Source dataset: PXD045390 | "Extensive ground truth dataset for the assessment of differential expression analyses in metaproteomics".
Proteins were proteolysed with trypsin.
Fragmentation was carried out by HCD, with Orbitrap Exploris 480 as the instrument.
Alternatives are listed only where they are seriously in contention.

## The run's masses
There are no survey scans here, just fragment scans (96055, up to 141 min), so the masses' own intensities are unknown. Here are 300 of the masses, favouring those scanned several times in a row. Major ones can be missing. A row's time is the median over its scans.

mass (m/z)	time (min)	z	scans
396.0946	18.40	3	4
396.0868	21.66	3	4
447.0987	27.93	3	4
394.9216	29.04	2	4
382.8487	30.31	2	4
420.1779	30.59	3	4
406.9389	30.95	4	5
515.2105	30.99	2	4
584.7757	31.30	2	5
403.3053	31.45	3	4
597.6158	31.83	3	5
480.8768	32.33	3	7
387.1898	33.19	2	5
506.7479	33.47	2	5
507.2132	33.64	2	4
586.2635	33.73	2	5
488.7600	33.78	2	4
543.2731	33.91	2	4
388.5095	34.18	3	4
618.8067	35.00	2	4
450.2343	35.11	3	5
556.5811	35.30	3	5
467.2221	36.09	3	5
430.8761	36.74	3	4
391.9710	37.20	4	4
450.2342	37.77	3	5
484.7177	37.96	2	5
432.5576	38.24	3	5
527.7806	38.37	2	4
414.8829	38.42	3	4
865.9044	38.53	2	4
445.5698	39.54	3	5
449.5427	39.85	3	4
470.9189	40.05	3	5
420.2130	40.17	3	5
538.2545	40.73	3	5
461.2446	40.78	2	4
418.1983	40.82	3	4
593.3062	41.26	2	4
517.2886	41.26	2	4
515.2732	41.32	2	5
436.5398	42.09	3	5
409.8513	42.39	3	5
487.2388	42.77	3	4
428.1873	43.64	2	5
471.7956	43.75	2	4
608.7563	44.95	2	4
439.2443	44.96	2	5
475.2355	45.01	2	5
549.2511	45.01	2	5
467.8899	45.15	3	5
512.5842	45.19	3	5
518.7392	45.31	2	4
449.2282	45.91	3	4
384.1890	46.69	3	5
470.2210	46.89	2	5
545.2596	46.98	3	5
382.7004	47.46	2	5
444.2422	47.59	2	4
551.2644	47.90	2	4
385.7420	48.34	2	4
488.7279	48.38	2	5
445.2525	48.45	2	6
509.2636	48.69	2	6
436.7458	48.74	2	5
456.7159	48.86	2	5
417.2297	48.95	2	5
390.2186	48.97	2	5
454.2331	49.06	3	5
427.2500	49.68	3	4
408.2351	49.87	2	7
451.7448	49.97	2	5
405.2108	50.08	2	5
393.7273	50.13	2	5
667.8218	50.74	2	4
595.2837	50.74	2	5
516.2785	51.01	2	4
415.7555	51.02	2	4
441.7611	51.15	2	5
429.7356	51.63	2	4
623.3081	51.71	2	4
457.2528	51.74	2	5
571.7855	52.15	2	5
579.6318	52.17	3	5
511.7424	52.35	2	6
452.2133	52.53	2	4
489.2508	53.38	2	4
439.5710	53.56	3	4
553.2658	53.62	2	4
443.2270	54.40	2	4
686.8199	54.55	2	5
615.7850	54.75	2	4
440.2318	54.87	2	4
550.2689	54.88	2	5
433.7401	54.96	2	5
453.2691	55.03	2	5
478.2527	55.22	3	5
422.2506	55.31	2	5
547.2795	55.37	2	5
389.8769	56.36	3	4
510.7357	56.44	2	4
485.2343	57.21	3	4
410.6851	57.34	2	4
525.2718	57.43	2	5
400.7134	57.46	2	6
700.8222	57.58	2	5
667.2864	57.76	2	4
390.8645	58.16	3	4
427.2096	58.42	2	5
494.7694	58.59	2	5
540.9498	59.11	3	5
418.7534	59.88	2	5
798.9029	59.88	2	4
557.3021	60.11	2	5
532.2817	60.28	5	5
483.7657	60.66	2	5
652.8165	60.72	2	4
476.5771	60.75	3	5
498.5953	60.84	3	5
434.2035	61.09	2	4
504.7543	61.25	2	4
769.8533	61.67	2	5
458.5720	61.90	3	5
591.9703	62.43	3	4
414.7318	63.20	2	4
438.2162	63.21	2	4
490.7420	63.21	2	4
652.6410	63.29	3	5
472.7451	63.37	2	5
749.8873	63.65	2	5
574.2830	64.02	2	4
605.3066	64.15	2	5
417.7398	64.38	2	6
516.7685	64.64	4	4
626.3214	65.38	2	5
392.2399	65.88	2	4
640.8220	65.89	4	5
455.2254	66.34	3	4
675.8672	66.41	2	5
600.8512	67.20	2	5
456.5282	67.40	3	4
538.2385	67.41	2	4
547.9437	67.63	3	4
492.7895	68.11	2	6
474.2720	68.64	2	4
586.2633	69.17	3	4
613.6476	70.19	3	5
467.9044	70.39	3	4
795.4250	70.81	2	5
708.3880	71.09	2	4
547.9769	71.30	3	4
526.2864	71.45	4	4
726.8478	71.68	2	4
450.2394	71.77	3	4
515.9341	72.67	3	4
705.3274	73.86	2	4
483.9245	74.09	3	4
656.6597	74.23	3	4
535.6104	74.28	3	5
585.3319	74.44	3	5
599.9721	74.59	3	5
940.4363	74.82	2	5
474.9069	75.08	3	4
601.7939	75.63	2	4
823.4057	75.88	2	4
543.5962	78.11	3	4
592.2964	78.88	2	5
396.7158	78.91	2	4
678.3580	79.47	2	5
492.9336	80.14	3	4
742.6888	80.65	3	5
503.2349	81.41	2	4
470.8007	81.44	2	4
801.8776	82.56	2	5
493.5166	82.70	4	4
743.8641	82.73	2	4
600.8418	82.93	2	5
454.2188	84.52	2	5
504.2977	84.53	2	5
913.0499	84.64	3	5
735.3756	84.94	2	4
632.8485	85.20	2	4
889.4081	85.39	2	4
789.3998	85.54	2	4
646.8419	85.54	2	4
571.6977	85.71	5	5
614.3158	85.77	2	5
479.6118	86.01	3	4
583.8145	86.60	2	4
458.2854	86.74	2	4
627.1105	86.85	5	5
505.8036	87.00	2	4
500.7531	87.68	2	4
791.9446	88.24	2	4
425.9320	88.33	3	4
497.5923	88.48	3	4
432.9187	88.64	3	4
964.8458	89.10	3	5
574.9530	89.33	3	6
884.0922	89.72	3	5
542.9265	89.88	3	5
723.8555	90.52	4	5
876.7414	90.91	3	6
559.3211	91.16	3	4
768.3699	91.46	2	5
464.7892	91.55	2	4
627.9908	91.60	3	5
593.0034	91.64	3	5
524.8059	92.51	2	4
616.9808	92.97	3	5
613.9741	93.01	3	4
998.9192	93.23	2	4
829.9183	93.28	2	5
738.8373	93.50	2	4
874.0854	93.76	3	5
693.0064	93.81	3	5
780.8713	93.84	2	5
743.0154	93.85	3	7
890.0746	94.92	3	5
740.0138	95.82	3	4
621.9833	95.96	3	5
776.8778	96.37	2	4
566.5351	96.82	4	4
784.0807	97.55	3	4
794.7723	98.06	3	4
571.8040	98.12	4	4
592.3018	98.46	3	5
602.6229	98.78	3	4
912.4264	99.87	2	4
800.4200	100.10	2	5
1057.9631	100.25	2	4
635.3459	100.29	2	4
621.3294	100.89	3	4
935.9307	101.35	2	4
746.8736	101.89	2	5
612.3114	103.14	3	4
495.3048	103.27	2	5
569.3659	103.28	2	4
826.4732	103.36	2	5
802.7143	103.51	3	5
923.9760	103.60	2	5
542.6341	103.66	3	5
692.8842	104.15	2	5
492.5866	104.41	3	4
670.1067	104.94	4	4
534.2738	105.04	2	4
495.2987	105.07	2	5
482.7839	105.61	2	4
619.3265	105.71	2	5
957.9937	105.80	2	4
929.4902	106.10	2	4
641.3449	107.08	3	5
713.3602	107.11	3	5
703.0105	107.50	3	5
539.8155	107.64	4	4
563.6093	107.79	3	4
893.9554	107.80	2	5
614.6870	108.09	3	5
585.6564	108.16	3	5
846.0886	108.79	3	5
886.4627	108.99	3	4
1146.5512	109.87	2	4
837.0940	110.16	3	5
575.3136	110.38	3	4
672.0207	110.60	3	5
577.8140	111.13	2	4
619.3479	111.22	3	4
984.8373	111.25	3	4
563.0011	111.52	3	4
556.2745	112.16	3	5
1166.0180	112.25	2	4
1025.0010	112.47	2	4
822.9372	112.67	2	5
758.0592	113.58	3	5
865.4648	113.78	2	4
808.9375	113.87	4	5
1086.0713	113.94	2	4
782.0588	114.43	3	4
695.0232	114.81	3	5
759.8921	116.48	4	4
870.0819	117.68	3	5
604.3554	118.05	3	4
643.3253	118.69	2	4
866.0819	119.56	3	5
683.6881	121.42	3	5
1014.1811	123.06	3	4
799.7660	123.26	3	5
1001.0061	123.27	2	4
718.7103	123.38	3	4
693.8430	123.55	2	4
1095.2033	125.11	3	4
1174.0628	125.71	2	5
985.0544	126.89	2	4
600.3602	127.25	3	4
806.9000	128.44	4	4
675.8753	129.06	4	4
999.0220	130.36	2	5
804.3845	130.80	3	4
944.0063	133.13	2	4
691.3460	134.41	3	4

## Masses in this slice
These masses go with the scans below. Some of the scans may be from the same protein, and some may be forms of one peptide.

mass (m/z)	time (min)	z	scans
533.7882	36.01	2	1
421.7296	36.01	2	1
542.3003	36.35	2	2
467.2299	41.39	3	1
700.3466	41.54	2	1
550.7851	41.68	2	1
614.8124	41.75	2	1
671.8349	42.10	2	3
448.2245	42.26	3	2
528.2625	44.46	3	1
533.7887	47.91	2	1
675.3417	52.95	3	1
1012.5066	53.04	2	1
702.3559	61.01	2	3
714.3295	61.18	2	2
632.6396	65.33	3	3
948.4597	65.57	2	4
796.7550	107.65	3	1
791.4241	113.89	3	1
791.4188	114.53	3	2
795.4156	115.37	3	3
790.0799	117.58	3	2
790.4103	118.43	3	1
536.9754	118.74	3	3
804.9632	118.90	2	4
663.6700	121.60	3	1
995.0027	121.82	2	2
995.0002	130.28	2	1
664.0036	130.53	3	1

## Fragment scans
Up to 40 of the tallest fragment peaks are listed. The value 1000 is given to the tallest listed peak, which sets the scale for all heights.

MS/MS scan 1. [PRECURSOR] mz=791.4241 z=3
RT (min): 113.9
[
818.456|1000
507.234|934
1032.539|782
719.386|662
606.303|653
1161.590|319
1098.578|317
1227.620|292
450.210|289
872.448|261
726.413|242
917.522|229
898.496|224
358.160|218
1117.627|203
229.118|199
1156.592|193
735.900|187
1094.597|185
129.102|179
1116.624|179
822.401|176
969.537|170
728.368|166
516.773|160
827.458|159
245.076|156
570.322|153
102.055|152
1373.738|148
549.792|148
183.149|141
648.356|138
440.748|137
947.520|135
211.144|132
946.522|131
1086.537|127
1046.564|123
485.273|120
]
Peptide: AALKDAGVTAAEIDEVVLVGGMSR
ID confidence: 0.99
Protein: Chaperone protein DnaK (dnaK, Q1MN11, Rhizobium johnstonii)
Ions assigned:
y4: 450.210
y5: 507.234
y6: 606.303
y7: 719.386
y8: 818.456
y9: 917.522
y10: 1046.564
y11: 1161.590
b6: 570.322
b8: 726.413
b9: 827.458
b10: 898.496
b11: 969.537
b11++: 485.273
b12: 1098.578
b12++: 549.792
b15++: 728.368
b10-H2O++: 440.748
int. ID: 229.118
int. DE: 245.076
int. EID: 358.160
imm E: 102.055

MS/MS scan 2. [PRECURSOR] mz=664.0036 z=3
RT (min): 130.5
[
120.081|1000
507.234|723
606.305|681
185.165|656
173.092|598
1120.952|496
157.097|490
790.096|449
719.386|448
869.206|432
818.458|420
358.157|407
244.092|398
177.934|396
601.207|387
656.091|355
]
Peptide: DAGVTAAEIDEVVLVGGMSR with an M+1 precursor
ID confidence: 0.90
Protein: Chaperone protein DnaK (dnaK, Q1MN11, Rhizobium johnstonii)
Ions assigned:
y5: 507.234
y6: 606.305
y7: 719.386
y8: 818.458
b3: 244.092

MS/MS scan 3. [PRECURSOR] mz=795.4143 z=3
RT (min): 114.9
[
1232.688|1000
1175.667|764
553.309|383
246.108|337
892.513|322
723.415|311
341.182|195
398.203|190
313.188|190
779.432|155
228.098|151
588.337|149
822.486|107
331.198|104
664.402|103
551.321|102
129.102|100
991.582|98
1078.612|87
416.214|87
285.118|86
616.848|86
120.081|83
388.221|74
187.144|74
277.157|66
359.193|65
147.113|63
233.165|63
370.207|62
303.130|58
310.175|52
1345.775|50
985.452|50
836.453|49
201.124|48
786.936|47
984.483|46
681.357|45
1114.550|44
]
Peptide: EM(ox)AADNKLLGQFDLVGLPPSPR
ID confidence: 0.60
Protein: Chaperone protein DnaK (dnaK, Q1MN11, Rhizobium johnstonii), if the peptide is right
Ions assigned:
y5: 553.309
y5++: 277.157
y7: 723.415
y8: 822.486
b9-H2O: 984.483
b9-NH3: 985.452
imm F: 120.081
Likely co-fragmented peptide: SGTIGPSVIDIGALYK (2+), giving y1 147.113, b3 246.108, y2 310.175, b4 359.193, b5 416.214, y5 551.321, y6 664.402, y7 779.432, y8 892.513, y9 991.582, y10 1078.612, y11 1175.667, y12 1232.688, y13 1345.775

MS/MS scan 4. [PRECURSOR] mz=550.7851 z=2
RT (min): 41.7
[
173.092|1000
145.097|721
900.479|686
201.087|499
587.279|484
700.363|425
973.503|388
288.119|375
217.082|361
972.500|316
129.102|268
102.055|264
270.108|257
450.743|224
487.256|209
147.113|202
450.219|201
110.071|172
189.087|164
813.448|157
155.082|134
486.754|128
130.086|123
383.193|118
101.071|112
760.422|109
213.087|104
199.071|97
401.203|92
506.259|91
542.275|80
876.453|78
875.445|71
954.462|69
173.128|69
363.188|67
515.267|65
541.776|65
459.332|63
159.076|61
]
Peptide: AESLIHSSEK
ID confidence: 0.99
Protein: Chaperone protein DnaK (dnaK, Q1MN11, Rhizobium johnstonii)
Ions assigned:
y1: 147.113
y3: 363.188
y4: 450.219
y5: 587.279
y6: 700.363
y7: 813.448
y8: 900.479
y8++: 450.743
y9++: 515.267
b2: 201.087
b3: 288.119
b4: 401.203
b9: 954.462
y1-H2O: 129.102
y1-NH3: 130.086
y9-H2O++: 506.259
b3-H2O: 270.108
b4-H2O: 383.193
a2: 173.092
parent-H2O++: 541.776
parent-NH3++: 542.275
int. ES-CO: 189.087
int. ES-H2O: 199.071
int. ES: 217.082
imm E: 102.055
imm H: 110.071

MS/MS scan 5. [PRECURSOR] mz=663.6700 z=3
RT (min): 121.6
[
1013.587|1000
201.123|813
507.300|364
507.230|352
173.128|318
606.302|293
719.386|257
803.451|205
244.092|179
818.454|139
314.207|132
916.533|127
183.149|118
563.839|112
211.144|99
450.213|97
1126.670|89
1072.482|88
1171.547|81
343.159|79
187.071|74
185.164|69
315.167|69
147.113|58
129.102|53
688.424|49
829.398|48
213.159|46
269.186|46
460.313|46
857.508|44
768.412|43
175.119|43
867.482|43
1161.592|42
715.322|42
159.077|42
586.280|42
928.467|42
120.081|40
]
Compared with scan 1, this peptide measures about 383.26 Da lighter. The peaks in common include that scan's y4, y5, y6, y7, y8 and y11. Moved by the same mass: scan 1's b8 to 343.159 (b4 here), b11 to 586.280 (b7 here), b12 to 715.322 (b8 here).
Peptide: DAGVTAAEIDEVVLVGGMSR
ID confidence: 0.99
Protein: Chaperone protein DnaK (dnaK, Q1MN11, Rhizobium johnstonii)
Ions assigned:
y1: 175.119
y4: 450.213
y5: 507.230
y6: 606.302
y7: 719.386
y8: 818.454
y11: 1161.592
b2: 187.071
b3: 244.092
b4: 343.159
b7: 586.280
b8: 715.322
b11: 1072.482
b12: 1171.547
a2: 159.077
a4: 315.167
Likely co-fragmented peptide: SLLPLDLDTIVK (2+), giving y1 147.113, b2 201.123, b3 314.207, y4 460.313, y6 688.424, y7 803.451, b8 867.482, y8 916.533, y9 1013.587, y10 1126.670

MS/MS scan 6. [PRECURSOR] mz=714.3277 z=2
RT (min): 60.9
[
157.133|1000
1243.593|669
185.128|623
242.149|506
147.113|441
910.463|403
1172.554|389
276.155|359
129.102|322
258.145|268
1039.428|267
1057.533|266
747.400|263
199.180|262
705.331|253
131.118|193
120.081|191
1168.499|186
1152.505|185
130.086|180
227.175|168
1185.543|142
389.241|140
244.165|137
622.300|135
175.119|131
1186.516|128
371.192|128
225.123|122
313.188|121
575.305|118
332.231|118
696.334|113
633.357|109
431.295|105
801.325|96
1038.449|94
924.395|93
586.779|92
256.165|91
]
Peptide: IQASGGLSDADIEK with an aluminium ion in place of three protons (+23.958 Da) (unlocalised)
ID confidence: 0.90
Protein: Chaperone protein DnaK (dnaK, Q1MN11, Rhizobium johnstonii)
Ions assigned:
y1: 147.113
y2: 276.155
y3: 389.241
y5: 575.305
y7: 801.325
y12: 1186.516
b2: 242.149
b3: 313.188
b10: 924.395
b11: 1039.428
b12: 1152.505
y1-H2O: 129.102
y1-NH3: 130.086
y2-H2O: 258.145
y12-H2O: 1168.499
b2-NH3: 225.123
parent-H2O++: 705.331

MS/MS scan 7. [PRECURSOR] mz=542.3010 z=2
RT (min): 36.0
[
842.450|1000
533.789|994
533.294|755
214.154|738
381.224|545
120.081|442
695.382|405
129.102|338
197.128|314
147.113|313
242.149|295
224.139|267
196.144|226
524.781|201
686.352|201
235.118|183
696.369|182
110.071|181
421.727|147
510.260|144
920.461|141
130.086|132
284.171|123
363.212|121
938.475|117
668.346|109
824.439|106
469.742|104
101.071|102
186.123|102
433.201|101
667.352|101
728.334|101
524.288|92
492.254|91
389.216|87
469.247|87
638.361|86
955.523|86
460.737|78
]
Peptide: QLFGKEPHK
ID confidence: 0.99
Protein: Chaperone protein DnaK (dnaK, Q1MN11, Rhizobium johnstonii)
Ions assigned:
y1: 147.113
y2: 284.171
y3: 381.224
y4: 510.260
y5: 638.361
y6: 695.382
y7: 842.450
y7++: 421.727
b2: 242.149
b3: 389.216
b8++: 469.247
y1-H2O: 129.102
y1-NH3: 130.086
y3-H2O: 363.212
y4-H2O: 492.254
y7-H2O: 824.439
b2-H2O: 224.139
b6-NH3: 686.352
b8-NH3: 920.461
b8-NH3++: 460.737
a1: 101.071
a2: 214.154
parent-H2O++: 533.294
parent-NH3++: 533.789
int. GK: 186.123
int. PH: 235.118
imm H: 110.071
imm F: 120.081

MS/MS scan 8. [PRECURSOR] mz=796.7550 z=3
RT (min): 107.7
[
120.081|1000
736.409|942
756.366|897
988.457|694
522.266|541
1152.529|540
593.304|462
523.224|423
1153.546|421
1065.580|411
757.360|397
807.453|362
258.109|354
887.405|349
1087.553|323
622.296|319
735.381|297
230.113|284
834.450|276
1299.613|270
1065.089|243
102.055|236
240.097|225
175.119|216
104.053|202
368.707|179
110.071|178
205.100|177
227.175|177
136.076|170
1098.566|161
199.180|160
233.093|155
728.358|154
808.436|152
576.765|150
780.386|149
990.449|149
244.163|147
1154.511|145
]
Compared with scan 1, this peptide measures about 15.99 Da heavier. Recurring here: scan 1's b12 and b15++. Shifted by that mass: scan 1's y5 to 523.224, y6 to 622.296, y7 to 735.381, y8 to 834.450.
Peptide: AALKDAGVTAAEIDEVVLVGGM(ox)SR
ID confidence: 0.90
Protein: Chaperone protein DnaK (dnaK, Q1MN11, Rhizobium johnstonii)
Ions assigned:
y1: 175.119
y3++: 205.100
y5: 523.224
y6: 622.296
y7: 735.381
y8: 834.450
b12: 1098.566
b15++: 728.358
imm E: 102.055
imm M: 104.053

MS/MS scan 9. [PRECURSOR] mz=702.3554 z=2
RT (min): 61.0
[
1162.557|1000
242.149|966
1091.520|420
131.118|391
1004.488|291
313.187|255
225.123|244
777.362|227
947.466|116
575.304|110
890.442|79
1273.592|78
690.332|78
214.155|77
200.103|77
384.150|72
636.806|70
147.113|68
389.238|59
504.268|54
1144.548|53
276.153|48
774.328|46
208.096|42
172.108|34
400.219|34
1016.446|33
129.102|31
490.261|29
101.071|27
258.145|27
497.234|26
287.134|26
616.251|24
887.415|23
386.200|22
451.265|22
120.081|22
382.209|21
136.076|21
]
Relative to scan 6, this peptide measures about 23.94 Da lighter. Shared peaks include that scan's b2, b3, y1, y2, y3 and y5. Shifted by that mass: that scan's y12 to 1162.557.
Peptide: IQASGGLSDADIEK
ID confidence: 0.99
Protein: Chaperone protein DnaK (dnaK, Q1MN11, Rhizobium johnstonii)
Ions assigned:
y1: 147.113
y2: 276.153
y3: 389.238
y4: 504.268
y5: 575.304
y6: 690.332
y7: 777.362
y8: 890.442
y9: 947.466
y10: 1004.488
y11: 1091.520
y12: 1162.557
b2: 242.149
b3: 313.187
b4: 400.219
y1-H2O: 129.102
y2-H2O: 258.145
y12-H2O: 1144.548
y13-NH3: 1273.592
y13-H2O++: 636.806
b2-NH3: 225.123
b4-H2O: 382.209
b6-NH3: 497.234
a2: 214.155
int. QA-CO: 172.108
int. QA: 200.103
int. QAS: 287.134
imm Q: 101.071

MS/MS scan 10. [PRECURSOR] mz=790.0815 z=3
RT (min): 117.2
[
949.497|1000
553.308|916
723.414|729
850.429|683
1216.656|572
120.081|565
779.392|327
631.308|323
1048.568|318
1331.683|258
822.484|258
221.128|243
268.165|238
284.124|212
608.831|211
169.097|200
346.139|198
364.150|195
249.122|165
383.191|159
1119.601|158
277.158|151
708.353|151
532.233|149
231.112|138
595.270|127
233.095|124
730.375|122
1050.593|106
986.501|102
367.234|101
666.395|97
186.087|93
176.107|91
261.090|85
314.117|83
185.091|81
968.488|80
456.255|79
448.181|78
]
Peptide: EMAADNKLLGQFDLVGLPPSPR
ID confidence: 0.90
Protein: Chaperone protein DnaK (dnaK, Q1MN11, Rhizobium johnstonii)
Ions assigned:
y4: 456.255
y5: 553.308
y5++: 277.158
y6: 666.395
y7: 723.414
y8: 822.484
y10: 1050.593
b2: 261.090
b9: 986.501
b3-H2O: 314.117
b9-H2O: 968.488
a2: 233.095
int. GLP: 268.165
int. VGLP: 367.234
int. GQFD: 448.181
imm F: 120.081
Likely co-fragmented peptide: FTDPAVVAAIDEFGK (2+), giving b2 249.122, b3 364.150, y5 595.270, b6 631.308, y6 708.353, b7 730.375, y7 779.392, y8 850.429, y9 949.497, y10 1048.568, y11 1119.601, y12 1216.656, y13 1331.683

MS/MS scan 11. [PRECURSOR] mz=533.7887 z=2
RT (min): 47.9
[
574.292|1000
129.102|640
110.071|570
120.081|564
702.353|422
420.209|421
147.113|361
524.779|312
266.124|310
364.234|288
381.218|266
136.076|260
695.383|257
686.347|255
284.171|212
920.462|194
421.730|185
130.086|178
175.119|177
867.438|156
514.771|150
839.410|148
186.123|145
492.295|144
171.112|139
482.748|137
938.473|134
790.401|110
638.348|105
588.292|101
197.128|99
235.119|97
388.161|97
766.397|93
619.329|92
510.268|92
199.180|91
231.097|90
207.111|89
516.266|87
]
Compared with scan 7, this peptide measures about 17.02 Da lighter. The peaks in common include that scan's y1, y2, y4, y6 and y7++.
Peptide: (pyro)-QLFGKEPHK
ID confidence: 0.99
Protein: Chaperone protein DnaK (dnaK, Q1MN11, Rhizobium johnstonii)
Ions assigned:
y1: 147.113
y2: 284.171
y4: 510.268
y6: 695.383
y7++: 421.730
b6: 686.347
b8: 920.462
y1-H2O: 129.102
y1-NH3: 130.086
b2-H2O: 207.111
a2: 197.128
parent-H2O++: 524.779
imm H: 110.071
imm F: 120.081

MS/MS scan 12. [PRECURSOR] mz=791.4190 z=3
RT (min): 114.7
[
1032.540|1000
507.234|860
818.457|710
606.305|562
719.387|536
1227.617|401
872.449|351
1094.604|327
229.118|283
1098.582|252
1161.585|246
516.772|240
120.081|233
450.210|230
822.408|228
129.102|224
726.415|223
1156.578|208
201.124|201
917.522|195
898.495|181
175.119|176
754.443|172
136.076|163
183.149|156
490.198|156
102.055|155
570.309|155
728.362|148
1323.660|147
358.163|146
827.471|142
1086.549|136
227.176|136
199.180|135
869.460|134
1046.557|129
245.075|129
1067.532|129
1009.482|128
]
Same precursor as scan 1. Shared peaks include that scan's y4, y5, y6, y7, y8, y9, y10 and y11.
Peptide: AALKDAGVTAAEIDEVVLVGGMSR
ID confidence: 0.99
Protein: Chaperone protein DnaK (dnaK, Q1MN11, Rhizobium johnstonii)
Ions assigned:
y1: 175.119
y4: 450.210
y5: 507.234
y6: 606.305
y7: 719.387
y8: 818.457
y9: 917.522
y10: 1046.557
y11: 1161.585
b8: 726.415
b9: 827.471
b10: 898.495
b12: 1098.582
b15++: 728.362
y5-NH3: 490.198
int. VT: 201.124
int. ID: 229.118
int. DE: 245.075
int. EID: 358.163
imm E: 102.055
Likely co-fragmented peptide: KAEQLALDESAALPIYYYVSK (3+), giving b7 754.443, y6 822.408, y8 1032.540, b11 1156.578, b12 1227.617

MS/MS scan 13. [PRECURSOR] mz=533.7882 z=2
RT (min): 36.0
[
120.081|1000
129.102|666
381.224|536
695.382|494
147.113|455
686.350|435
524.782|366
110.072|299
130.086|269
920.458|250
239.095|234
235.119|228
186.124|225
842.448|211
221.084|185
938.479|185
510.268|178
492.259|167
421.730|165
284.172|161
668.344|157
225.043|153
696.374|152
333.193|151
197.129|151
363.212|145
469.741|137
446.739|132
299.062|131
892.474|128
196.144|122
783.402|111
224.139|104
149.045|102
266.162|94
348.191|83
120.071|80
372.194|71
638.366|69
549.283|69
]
Same precursor as scan 11, but 12 min earlier. Recurring here: that scan's b6, b8, y1, y2, y4, y6 and y7++.
Peptide: (pyro)-QLFGKEPHK
ID confidence: 0.99
Protein: Chaperone protein DnaK (dnaK, Q1MN11, Rhizobium johnstonii)
Ions assigned:
y1: 147.113
y2: 284.172
y3: 381.224
y4: 510.268
y5: 638.366
y6: 695.382
y6++: 348.191
y7: 842.448
y7++: 421.730
b3: 372.194
b6: 686.350
b7: 783.402
b8: 920.458
y1-H2O: 129.102
y1-NH3: 130.086
y2-H2O: 266.162
y3-H2O: 363.212
y4-H2O: 492.259
b6-H2O: 668.344
a2: 197.129
parent-H2O++: 524.782
int. GK: 186.124
int. PH: 235.119
int. FGK: 333.193
imm H: 110.072
imm F: 120.081

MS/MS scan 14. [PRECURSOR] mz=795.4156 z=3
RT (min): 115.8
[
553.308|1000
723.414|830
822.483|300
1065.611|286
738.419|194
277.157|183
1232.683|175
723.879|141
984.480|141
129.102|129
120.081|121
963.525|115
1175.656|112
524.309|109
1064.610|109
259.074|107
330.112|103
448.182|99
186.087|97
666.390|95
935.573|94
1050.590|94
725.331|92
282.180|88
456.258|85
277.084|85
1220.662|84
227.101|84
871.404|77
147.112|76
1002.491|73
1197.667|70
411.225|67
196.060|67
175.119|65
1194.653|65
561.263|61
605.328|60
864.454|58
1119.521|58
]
Compared with scan 10, this peptide measures about 16.00 Da heavier. The peaks in common include that scan's y4, y5, y5++, y6, y7, y8 and y10. Shifted by that mass: scan 10's b2 to 277.084, b9 to 1002.491.
Peptide: EM(ox)AADNKLLGQFDLVGLPPSPR
ID confidence: 0.99
Protein: Chaperone protein DnaK (dnaK, Q1MN11, Rhizobium johnstonii)
Ions assigned:
y1: 175.119
y4: 456.258
y5: 553.308
y5++: 277.157
y6: 666.390
y7: 723.414
y8: 822.483
y9: 935.573
y10: 1050.590
y11: 1197.667
b2: 277.084
b9: 1002.491
b13++: 725.331
b2-H2O: 259.074
b3-H2O: 330.112
b8-H2O: 871.404
b9-H2O: 984.480
int. GQ: 186.087
int. GQFD: 448.182
imm F: 120.081

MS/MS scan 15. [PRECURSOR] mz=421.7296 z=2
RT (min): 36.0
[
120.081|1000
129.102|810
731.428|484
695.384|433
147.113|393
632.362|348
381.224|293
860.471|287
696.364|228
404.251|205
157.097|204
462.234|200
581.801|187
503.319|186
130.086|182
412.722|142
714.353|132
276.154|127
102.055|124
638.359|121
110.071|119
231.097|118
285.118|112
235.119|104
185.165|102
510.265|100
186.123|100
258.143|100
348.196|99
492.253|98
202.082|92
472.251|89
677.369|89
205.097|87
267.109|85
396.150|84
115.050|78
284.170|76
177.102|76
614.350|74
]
Against scan 7, the neutral mass is about 241.14 Da lighter. Shared peaks include scan 7's y1, y2, y3, y4, y5 and y6.
Peptide: FGKEPHK
ID confidence: 0.99
Protein: Chaperone protein DnaK (dnaK, Q1MN11, Rhizobium johnstonii)
Ions assigned:
y1: 147.113
y2: 284.170
y3: 381.224
y4: 510.265
y5: 638.359
y6: 695.384
y6++: 348.196
b2: 205.097
b4: 462.234
y1-H2O: 129.102
y1-NH3: 130.086
y4-H2O: 492.253
y6-H2O: 677.369
a2: 177.102
parent-H2O++: 412.722
int. GK: 186.123
int. PH: 235.119
int. KE: 258.143
imm E: 102.055
imm H: 110.071
imm F: 120.081

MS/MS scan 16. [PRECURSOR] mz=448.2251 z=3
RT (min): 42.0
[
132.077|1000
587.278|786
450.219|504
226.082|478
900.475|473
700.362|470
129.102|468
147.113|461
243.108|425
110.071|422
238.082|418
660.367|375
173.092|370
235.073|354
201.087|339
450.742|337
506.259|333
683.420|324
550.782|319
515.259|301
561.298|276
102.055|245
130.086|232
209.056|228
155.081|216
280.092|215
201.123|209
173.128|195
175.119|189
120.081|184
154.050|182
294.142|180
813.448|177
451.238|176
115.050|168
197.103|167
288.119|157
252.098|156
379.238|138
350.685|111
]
Against scan 4, the neutral mass is about 242.10 Da heavier. Shared peaks include that scan's y1, y4, y5, y6, y7, y8, y8++ and y9++.
Peptide: NQAESLIHSSEK
ID confidence: 0.99
Protein: Chaperone protein DnaK (dnaK, Q1MN11, Rhizobium johnstonii)
Ions assigned:
y1: 147.113
y4: 450.219
y5: 587.278
y5++: 294.142
y6: 700.362
y6++: 350.685
y7: 813.448
y8: 900.475
y8++: 450.742
y9++: 515.259
y10++: 550.782
b2: 243.108
y1-H2O: 129.102
y1-NH3: 130.086
y3-H2O++: 173.092
y9-H2O++: 506.259
b2-NH3: 226.082
int. SL-CO: 173.128
int. AE: 201.087
int. SL: 201.123
int. AES: 288.119
imm E: 102.055
imm H: 110.071

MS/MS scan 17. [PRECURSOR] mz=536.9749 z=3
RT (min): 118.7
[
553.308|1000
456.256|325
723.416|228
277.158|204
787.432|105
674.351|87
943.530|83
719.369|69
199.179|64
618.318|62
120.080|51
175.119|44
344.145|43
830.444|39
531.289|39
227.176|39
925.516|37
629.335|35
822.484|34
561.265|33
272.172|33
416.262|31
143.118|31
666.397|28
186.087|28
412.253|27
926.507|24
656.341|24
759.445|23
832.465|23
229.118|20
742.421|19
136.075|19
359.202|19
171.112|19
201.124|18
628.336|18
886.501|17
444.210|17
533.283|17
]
Against scan 10, this peptide measures about 759.32 Da lighter. Shared peaks include that scan's y4, y5, y5++, y6, y7 and y8. Shifted by that mass: that scan's b9 to 227.176 (b2 here).
Peptide: LLGQFDLVGLPPSPR
ID confidence: 0.99
Protein: Chaperone protein DnaK (dnaK, Q1MN11, Rhizobium johnstonii)
Ions assigned:
y1: 175.119
y2: 272.172
y3: 359.202
y4: 456.256
y5: 553.308
y5++: 277.158
y6: 666.397
y7: 723.416
y8: 822.484
b2: 227.176
b4: 412.253
b6: 674.351
b7: 787.432
b8: 886.501
b9: 943.530
b6-H2O: 656.341
b9-H2O: 925.516
b9-NH3: 926.507
a2: 199.179
a7: 759.445
int. LG-CO: 143.118
int. LG: 171.112
int. GQ: 186.087
imm F: 120.080
Likely co-fragmented peptide: IDDLVFAITSDAAVR (3+), giving b2 229.118, b3 344.145, y4 416.262, y5 531.289, y6 618.318, y7 719.369

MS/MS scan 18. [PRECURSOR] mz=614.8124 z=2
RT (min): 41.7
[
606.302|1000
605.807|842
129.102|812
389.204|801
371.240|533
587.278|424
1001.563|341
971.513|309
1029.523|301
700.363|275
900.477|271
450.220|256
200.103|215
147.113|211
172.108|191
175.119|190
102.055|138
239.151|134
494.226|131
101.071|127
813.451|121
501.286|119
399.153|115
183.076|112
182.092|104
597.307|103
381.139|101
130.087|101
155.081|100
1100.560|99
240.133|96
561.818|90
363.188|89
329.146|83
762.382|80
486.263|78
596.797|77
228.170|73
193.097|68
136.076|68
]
Against scan 16, the neutral mass is about 114.04 Da lighter. Recurring here: that scan's y1, y4, y5, y6, y7 and y8.
Peptide: QAESLIHSSEK
ID confidence: 0.99
Protein: Chaperone protein DnaK (dnaK, Q1MN11, Rhizobium johnstonii)
Ions assigned:
y1: 147.113
y3: 363.188
y4: 450.220
y5: 587.278
y6: 700.363
y7: 813.451
y8: 900.477
y9: 1029.523
y10: 1100.560
b2: 200.103
b3: 329.146
y1-H2O: 129.102
y1-NH3: 130.087
b2-H2O: 182.092
b2-NH3: 183.076
b4-NH3: 399.153
b7-NH3: 762.382
a1: 101.071
a2: 172.108
parent-H2O++: 605.807
parent-NH3++: 606.302
imm E: 102.055

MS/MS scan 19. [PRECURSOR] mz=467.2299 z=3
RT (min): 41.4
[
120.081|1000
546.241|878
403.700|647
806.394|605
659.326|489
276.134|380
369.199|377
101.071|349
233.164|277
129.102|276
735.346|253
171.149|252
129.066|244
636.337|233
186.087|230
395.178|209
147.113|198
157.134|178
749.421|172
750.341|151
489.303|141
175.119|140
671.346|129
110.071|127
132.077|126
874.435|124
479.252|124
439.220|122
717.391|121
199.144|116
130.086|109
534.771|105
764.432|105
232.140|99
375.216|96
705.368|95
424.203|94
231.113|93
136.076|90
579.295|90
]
Peptide: NQAESLIH(cam)SSEK
ID confidence: 0.35
Protein: Chaperone protein DnaK (dnaK, Q1MN11, Rhizobium johnstonii), if the peptide is right
Ions assigned:
y1: 147.113
y8++: 479.252
y10++: 579.295
y1-H2O: 129.102
y1-NH3: 130.086
y9-H2O++: 534.771
imm Q: 101.071
imm H: 110.071

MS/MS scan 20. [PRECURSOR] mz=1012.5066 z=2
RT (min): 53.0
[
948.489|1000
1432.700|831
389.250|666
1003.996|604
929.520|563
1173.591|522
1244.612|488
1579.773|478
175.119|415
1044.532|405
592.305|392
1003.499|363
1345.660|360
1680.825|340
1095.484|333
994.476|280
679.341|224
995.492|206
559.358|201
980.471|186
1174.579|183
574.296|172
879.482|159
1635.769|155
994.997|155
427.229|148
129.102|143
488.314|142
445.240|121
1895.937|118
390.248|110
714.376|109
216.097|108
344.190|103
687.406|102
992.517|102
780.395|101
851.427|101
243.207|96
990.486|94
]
Peptide: KSQTFSTAEDNQQAVTIR
ID confidence: 0.99
Protein: Chaperone protein DnaK (dnaK, Q1MN11, Rhizobium johnstonii)
Ions assigned:
y1: 175.119
y3: 389.250
y4: 488.314
y5: 559.358
y6: 687.406
y8: 929.520
y9: 1044.532
y10: 1173.591
y11: 1244.612
y12: 1345.660
y13: 1432.700
y14: 1579.773
y15: 1680.825
y17: 1895.937
b3: 344.190
b4: 445.240
b5: 592.305
b6: 679.341
b7: 780.395
b8: 851.427
b9: 980.471
b10: 1095.484
b15: 1635.769
b4-H2O: 427.229
b5-H2O: 574.296
parent-H2O++: 1003.499
parent-NH3++: 1003.996
int. SQ: 216.097

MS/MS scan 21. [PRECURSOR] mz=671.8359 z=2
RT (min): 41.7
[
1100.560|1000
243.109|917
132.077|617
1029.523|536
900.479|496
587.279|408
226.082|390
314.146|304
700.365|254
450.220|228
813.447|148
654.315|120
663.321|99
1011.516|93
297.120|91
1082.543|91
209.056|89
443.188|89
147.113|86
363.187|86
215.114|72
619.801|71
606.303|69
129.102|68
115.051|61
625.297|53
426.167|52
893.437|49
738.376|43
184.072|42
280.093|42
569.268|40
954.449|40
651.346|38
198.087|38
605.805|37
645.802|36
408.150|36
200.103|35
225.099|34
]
The same neutral mass as scan 16, at another charge and at about the same time. Recurring here: that scan's b2, y1, y4, y5, y6, y7 and y8.
Peptide: NQAESLIHSSEK
ID confidence: 0.99
Protein: Chaperone protein DnaK (dnaK, Q1MN11, Rhizobium johnstonii)
Ions assigned:
y1: 147.113
y3: 363.187
y4: 450.220
y5: 587.279
y6: 700.365
y7: 813.447
y8: 900.479
y9: 1029.523
y10: 1100.560
b2: 243.109
b3: 314.146
b4: 443.188
y1-H2O: 129.102
y5-H2O: 569.268
y9-H2O: 1011.516
y10-H2O: 1082.543
y11-H2O++: 605.805
y11-NH3++: 606.303
b2-H2O: 225.099
b2-NH3: 226.082
b3-NH3: 297.120
b4-NH3: 426.167
b6-H2O: 625.297
b7-H2O: 738.376
a2: 215.114
parent-NH3++: 663.321
int. QA: 200.103

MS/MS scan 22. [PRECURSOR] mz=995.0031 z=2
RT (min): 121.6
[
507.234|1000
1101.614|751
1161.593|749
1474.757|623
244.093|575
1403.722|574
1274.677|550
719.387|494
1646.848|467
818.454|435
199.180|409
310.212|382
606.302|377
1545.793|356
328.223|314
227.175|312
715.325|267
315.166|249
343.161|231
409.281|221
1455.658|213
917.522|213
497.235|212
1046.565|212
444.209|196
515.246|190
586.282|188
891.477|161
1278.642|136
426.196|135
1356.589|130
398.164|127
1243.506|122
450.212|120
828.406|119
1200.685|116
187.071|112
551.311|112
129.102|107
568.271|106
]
Same neutral mass as scan 5, in a different charge state and at about the same time. Shared peaks include scan 5's b7, b8, y4, y5, y6, y7, y8 and y11.
Peptide: DAGVTAAEIDEVVLVGGMSR
ID confidence: 0.99
Protein: Chaperone protein DnaK (dnaK, Q1MN11, Rhizobium johnstonii)
Ions assigned:
y4: 450.212
y5: 507.234
y6: 606.302
y7: 719.387
y8: 818.454
y9: 917.522
y10: 1046.565
y11: 1161.593
y12: 1274.677
y13: 1403.722
y14: 1474.757
y15: 1545.793
y16: 1646.848
b2: 187.071
b3: 244.093
b4: 343.161
b5: 444.209
b6: 515.246
b7: 586.282
b8: 715.325
b9: 828.406
b5-H2O: 426.196
b6-H2O: 497.235
b7-H2O: 568.271
a4: 315.166
Likely co-fragmented peptide: IITVPTFVMHGDDDQIVPIADSALLSSK (3+), giving b2 227.175, b3 328.223, y9 891.477, y11 1101.614, y12 1200.685

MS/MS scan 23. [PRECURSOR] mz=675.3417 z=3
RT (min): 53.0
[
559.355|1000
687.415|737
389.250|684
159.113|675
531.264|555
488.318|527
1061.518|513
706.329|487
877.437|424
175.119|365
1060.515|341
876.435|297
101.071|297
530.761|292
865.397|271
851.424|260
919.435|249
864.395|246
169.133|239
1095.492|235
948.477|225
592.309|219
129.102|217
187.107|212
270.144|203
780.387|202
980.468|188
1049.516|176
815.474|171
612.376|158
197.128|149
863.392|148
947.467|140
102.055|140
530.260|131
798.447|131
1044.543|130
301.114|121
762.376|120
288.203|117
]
Same neutral mass as scan 20, in a different charge state and at about the same time. The peaks in common include that scan's b9, b10, y1, y3, y4, y5, y6 and y9.
Peptide: KSQTFSTAEDNQQAVTIR
ID confidence: 0.99
Protein: Chaperone protein DnaK (dnaK, Q1MN11, Rhizobium johnstonii)
Ions assigned:
y1: 175.119
y2: 288.203
y3: 389.250
y4: 488.318
y5: 559.355
y6: 687.415
y7: 815.474
y9: 1044.543
b5: 592.309
b7: 780.387
b8: 851.424
b9: 980.468
b10: 1095.492
y7-NH3: 798.447
b7-H2O: 762.376
imm Q: 101.071
imm E: 102.055
Likely co-fragmented peptide: DGQTAGIGAGQMSR (2+), giving b3 301.114, y7 706.329, y9 876.435, y10 947.467

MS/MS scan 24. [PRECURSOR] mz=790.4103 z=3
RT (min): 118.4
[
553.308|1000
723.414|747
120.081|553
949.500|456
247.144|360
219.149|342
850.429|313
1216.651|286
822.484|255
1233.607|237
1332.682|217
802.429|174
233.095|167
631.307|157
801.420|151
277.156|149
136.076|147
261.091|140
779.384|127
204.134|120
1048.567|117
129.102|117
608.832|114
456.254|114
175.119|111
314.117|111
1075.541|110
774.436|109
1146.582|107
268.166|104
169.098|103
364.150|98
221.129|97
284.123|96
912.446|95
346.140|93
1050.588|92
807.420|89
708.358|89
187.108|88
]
Relative to scan 10, this peptide measures about 0.99 Da heavier. Shared peaks include that scan's b2, y4, y5, y5++, y7, y8 and y10.
Peptide: EMAADN(deam)KLLGQFDLVGLPPSPR
ID confidence: 0.60
Other contenders: EMAADNKLLGQ(deam)FDLVGLPPSPR 0.20; EMAADNKLLGQFDLVGLPPSPR with an M+1 precursor 0.05
Protein: Chaperone protein DnaK (dnaK, Q1MN11, Rhizobium johnstonii)
Ions assigned, taking the likeliest candidate:
y1: 175.119
y4: 456.254
y5: 553.308
y5++: 277.156
y7: 723.414
y8: 822.484
y10: 1050.588
b2: 261.091
b3-H2O: 314.117
a2: 233.095
int. GLP: 268.166
imm F: 120.081

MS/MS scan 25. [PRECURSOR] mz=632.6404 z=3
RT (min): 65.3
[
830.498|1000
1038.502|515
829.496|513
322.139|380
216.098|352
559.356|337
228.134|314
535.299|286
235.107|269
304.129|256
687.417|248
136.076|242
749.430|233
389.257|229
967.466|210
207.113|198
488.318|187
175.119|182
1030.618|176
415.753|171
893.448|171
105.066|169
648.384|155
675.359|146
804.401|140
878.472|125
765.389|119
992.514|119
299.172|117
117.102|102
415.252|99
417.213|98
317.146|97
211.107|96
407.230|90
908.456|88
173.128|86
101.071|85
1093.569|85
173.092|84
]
Compared with scan 20, the neutral mass is about 128.10 Da lighter. Shared peaks include scan 20's y1, y4, y5 and y6. Shifted by that mass: scan 20's b3 to 216.098 (b2 here), b4 to 317.146 (b3 here).
Peptide: SQTFSTAEDNQQAVTIR
ID confidence: 0.90
Protein: Chaperone protein DnaK (dnaK, Q1MN11, Rhizobium johnstonii)
Ions assigned:
y1: 175.119
y4: 488.318
y5: 559.356
y6: 687.417
b2: 216.098
b3: 317.146
imm Q: 101.071
Likely co-fragmented peptide: VQAYEGVC(cam)IAR (2+), giving b2 228.134, b3 299.172, y6 675.359, y7 804.401, y8 967.466, y9 1038.502

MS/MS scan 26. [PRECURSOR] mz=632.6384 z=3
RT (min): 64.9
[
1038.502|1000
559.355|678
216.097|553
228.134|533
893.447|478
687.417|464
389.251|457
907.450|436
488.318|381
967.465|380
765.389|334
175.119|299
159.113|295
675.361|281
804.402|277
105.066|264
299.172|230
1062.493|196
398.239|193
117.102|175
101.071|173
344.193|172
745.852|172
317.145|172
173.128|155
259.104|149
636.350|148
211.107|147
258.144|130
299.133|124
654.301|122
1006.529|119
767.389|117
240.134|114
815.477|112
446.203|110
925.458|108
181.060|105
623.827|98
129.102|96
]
Same precursor as scan 25 and at about the same time. Recurring here: scan 25's b2, b3, y1, y4, y5 and y6.
Peptide: SQTFSTAEDNQQAVTIR
ID confidence: 0.99
Protein: Chaperone protein DnaK (dnaK, Q1MN11, Rhizobium johnstonii)
Ions assigned:
y1: 175.119
y3: 389.251
y4: 488.318
y5: 559.355
y6: 687.417
y7: 815.477
b2: 216.097
b3: 317.145
b3-H2O: 299.133
b4-H2O: 446.203
imm Q: 101.071
Likely co-fragmented peptide: VQAYEGVC(cam)IAR (2+), giving b2 228.134, b3 299.172, y6 675.361, y7 804.402, y8 967.465, y9 1038.502

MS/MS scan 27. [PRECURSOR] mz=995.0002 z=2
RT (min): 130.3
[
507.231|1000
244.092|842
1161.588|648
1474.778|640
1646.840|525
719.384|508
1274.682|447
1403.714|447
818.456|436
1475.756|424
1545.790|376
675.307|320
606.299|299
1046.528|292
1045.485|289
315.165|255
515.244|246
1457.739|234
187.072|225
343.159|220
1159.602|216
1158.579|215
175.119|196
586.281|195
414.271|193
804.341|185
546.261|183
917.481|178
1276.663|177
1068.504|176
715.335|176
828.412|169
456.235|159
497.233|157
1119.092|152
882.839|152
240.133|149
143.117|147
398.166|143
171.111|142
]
Same neutral mass as scan 5, at another charge, but 9 min later. Shared peaks include scan 5's b7, b8, y1, y5, y6, y7, y8 and y11.
Peptide: DAGVTAAEIDEVVLVGGMSR
ID confidence: 0.99
Protein: Chaperone protein DnaK (dnaK, Q1MN11, Rhizobium johnstonii)
Ions assigned:
y1: 175.119
y5: 507.231
y6: 606.299
y7: 719.384
y8: 818.456
y11: 1161.588
y12: 1274.682
y13: 1403.714
y14: 1474.778
y15: 1545.790
y16: 1646.840
b2: 187.072
b3: 244.092
b4: 343.159
b6: 515.244
b7: 586.281
b8: 715.335
b9: 828.412
y14-NH3: 1457.739
b6-H2O: 497.233
a4: 315.165
Likely co-fragmented peptide: AVSITTAPSVAAVDEIADLLQLEEENQR (3+), giving b2 171.111, y4 546.261, y5 675.307, y6 804.341, y8 1045.485, y9 1158.579

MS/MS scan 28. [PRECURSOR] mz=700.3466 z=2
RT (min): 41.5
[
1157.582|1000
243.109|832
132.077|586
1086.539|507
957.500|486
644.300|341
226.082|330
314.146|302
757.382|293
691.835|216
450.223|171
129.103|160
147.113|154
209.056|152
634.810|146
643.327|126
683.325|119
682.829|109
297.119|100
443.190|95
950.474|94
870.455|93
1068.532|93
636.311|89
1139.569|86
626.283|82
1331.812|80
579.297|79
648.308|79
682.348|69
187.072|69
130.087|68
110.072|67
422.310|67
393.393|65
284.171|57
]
Relative to scan 21, this peptide measures about 57.02 Da heavier. Shared peaks include scan 21's b2, b3, b4, y1 and y4. Moved by the same mass: scan 21's y5 to 644.300, y6 to 757.382, y7 to 870.455, y8 to 957.500, y9 to 1086.539.
Peptide: NQAESLIH(cam)SSEK
ID confidence: 0.90
Protein: Chaperone protein DnaK (dnaK, Q1MN11, Rhizobium johnstonii)
Ions assigned:
y1: 147.113
y4: 450.223
y5: 644.300
y6: 757.382
y7: 870.455
y8: 957.500
y9: 1086.539
y10: 1157.582
y10++: 579.297
y11++: 643.327
b2: 243.109
b3: 314.146
b4: 443.190
b8: 950.474
y1-H2O: 129.103
y1-NH3: 130.087
y9-H2O: 1068.532
y10-H2O: 1139.569
y11-NH3++: 634.810
b2-NH3: 226.082
b3-NH3: 297.119
b6-NH3: 626.283
parent-NH3++: 691.835
imm H: 110.072

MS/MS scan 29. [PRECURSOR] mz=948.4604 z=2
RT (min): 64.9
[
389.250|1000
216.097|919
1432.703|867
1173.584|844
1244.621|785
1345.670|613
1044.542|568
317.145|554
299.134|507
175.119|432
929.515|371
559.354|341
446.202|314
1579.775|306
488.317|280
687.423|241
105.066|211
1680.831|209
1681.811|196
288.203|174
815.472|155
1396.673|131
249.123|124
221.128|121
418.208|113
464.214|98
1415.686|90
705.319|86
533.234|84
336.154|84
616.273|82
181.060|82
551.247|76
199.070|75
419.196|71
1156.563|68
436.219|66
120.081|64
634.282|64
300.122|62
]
Same neutral mass as scan 25, in a different charge state and at about the same time. The peaks in common include scan 25's b2, b3, y1, y4 and y5.
Peptide: SQTFSTAEDNQQAVTIR
ID confidence: 0.99
Protein: Chaperone protein DnaK (dnaK, Q1MN11, Rhizobium johnstonii)
Ions assigned:
y1: 175.119
y2: 288.203
y3: 389.250
y4: 488.317
y5: 559.354
y7: 815.472
y8: 929.515
y9: 1044.542
y10: 1173.584
y11: 1244.621
y12: 1345.670
y13: 1432.703
y14: 1579.775
y15: 1680.831
b2: 216.097
b3: 317.145
b4: 464.214
b5: 551.247
y10-NH3: 1156.563
y13-NH3: 1415.686
b2-NH3: 199.070
b3-H2O: 299.134
b3-NH3: 300.122
b4-H2O: 446.202
b5-H2O: 533.234
b6-H2O: 634.282
b7-H2O: 705.319
a4: 436.219
int. TF-CO: 221.128
int. TF: 249.123
int. TFS: 336.154
imm F: 120.081

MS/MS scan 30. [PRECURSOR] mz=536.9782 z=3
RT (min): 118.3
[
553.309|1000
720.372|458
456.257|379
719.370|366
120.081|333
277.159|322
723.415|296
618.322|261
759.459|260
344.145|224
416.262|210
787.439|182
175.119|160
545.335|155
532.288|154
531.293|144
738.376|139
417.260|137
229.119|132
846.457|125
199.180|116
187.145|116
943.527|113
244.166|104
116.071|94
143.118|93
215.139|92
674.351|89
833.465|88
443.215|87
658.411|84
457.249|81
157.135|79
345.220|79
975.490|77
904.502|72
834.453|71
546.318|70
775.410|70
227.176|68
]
The same precursor as scan 17 and at about the same time. Recurring here: that scan's b6, b7, b9, y1, y4, y5, y5++ and y7.
Peptide: LLGQFDLVGLPPSPR
ID confidence: 0.99
Protein: Chaperone protein DnaK (dnaK, Q1MN11, Rhizobium johnstonii)
Ions assigned:
y1: 175.119
y4: 456.257
y5: 553.309
y5++: 277.159
y7: 723.415
b2: 227.176
b6: 674.351
b7: 787.439
b9: 943.527
a2: 199.180
imm F: 120.081
Likely co-fragmented peptide: IDDLVFAITSDAAVR (3+), giving b2 229.119, b3 344.145, y4 416.262, y5 531.293, y6 618.322, y7 719.370

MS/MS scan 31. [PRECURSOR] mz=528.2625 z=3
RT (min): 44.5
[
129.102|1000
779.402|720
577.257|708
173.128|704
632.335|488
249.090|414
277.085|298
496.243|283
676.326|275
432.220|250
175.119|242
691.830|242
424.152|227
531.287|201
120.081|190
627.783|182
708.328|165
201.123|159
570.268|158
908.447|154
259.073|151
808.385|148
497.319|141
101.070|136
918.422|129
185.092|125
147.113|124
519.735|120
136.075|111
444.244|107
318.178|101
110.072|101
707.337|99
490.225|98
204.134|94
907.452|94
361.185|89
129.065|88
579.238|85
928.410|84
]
Peptide: SLKDYGDKVSEADR
ID confidence: 0.99
Protein: Chaperone protein DnaK (dnaK, Q1MN11, Rhizobium johnstonii)
Ions assigned:
y1: 175.119
y3: 361.185
y4: 490.225
y5: 577.257
y6: 676.326
y10++: 570.268
y11++: 627.783
y12++: 691.830
b2: 201.123
b4: 444.244
b8: 907.452
a2: 173.128
imm Y: 136.075
Likely co-fragmented peptide: M(ox)EFTVNNGK (2+), giving y1 147.113, y2 204.134, b2 277.085, y3 318.178, b3 424.152, y4 432.220, y5 531.287, y6 632.335, y7 779.402, y8 908.447

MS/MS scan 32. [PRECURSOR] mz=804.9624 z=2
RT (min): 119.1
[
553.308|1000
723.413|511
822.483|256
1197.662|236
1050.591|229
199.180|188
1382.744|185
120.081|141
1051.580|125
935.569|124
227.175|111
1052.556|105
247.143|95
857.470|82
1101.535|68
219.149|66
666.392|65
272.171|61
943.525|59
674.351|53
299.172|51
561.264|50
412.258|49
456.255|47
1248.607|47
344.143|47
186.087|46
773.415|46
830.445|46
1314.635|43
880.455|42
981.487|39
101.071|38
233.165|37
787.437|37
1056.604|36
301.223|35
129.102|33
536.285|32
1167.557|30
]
Same neutral mass as scan 30, at another charge. Shared peaks include scan 30's b2, b6, b7, b9, y4, y5 and y7.
Peptide: LLGQFDLVGLPPSPR
ID confidence: 0.99
Protein: Chaperone protein DnaK (dnaK, Q1MN11, Rhizobium johnstonii)
Ions assigned:
y2: 272.171
y4: 456.255
y5: 553.308
y6: 666.392
y7: 723.413
y8: 822.483
y9: 935.569
y10: 1050.591
y11: 1197.662
y13: 1382.744
b2: 227.175
b4: 412.258
b6: 674.351
b7: 787.437
b9: 943.525
b10: 1056.604
y5-NH3: 536.285
a2: 199.180
int. GQ: 186.087
int. LGQ: 299.172
imm Q: 101.071
imm F: 120.081

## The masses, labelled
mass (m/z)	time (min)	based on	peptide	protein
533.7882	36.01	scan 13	(pyro)-QLFGKEPHK	dnaK
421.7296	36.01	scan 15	FGKEPHK	dnaK
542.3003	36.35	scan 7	QLFGKEPHK	dnaK
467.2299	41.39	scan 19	NQAESLIH(cam)SSEK (only a guess)	dnaK, if the peptide is right
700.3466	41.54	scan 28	NQAESLIH(cam)SSEK	dnaK
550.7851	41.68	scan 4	AESLIHSSEK	dnaK
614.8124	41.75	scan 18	QAESLIHSSEK	dnaK
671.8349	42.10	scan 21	NQAESLIHSSEK	dnaK
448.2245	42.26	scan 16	NQAESLIHSSEK	dnaK
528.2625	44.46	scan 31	SLKDYGDKVSEADR	dnaK
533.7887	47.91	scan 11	(pyro)-QLFGKEPHK	dnaK
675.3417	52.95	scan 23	KSQTFSTAEDNQQAVTIR	dnaK
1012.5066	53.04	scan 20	KSQTFSTAEDNQQAVTIR	dnaK
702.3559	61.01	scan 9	IQASGGLSDADIEK	dnaK
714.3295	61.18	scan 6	IQASGGLSDADIEK with an aluminium ion in place of three protons (+23.958 Da) (unlocalised)	dnaK
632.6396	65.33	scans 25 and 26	SQTFSTAEDNQQAVTIR	dnaK
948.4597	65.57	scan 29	SQTFSTAEDNQQAVTIR	dnaK
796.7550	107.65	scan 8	AALKDAGVTAAEIDEVVLVGGM(ox)SR	dnaK
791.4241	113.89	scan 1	AALKDAGVTAAEIDEVVLVGGMSR	dnaK
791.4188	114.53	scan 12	AALKDAGVTAAEIDEVVLVGGMSR	dnaK
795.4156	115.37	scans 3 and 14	EM(ox)AADNKLLGQFDLVGLPPSPR	dnaK
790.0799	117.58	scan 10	EMAADNKLLGQFDLVGLPPSPR	dnaK
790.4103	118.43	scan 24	EMAADN(deam)KLLGQFDLVGLPPSPR (uncertain)	dnaK
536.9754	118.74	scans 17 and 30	LLGQFDLVGLPPSPR	dnaK
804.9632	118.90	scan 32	LLGQFDLVGLPPSPR	dnaK
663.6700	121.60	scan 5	DAGVTAAEIDEVVLVGGMSR	dnaK
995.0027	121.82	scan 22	DAGVTAAEIDEVVLVGGMSR	dnaK
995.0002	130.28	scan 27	DAGVTAAEIDEVVLVGGMSR	dnaK
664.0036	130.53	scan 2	DAGVTAAEIDEVVLVGGMSR with an M+1 precursor	dnaK

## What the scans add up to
- Scans 1, 2, 4, 5, 6, 7, 8, 9, 10, 11, 12, 13, 14, 15, 16, 17, 18, 20, 21, 22, 23, 24, 25, 26, 27, 28, 29, 30, 31 and 32: 13 peptides of Chaperone protein DnaK (dnaK, Q1MN11, Rhizobium johnstonii). These scans cover residues 317-340, 350-358, 417-434, 441-462, 496-509 and 532-557 of its 638 residues. Scans 3 and 19 may belong here too.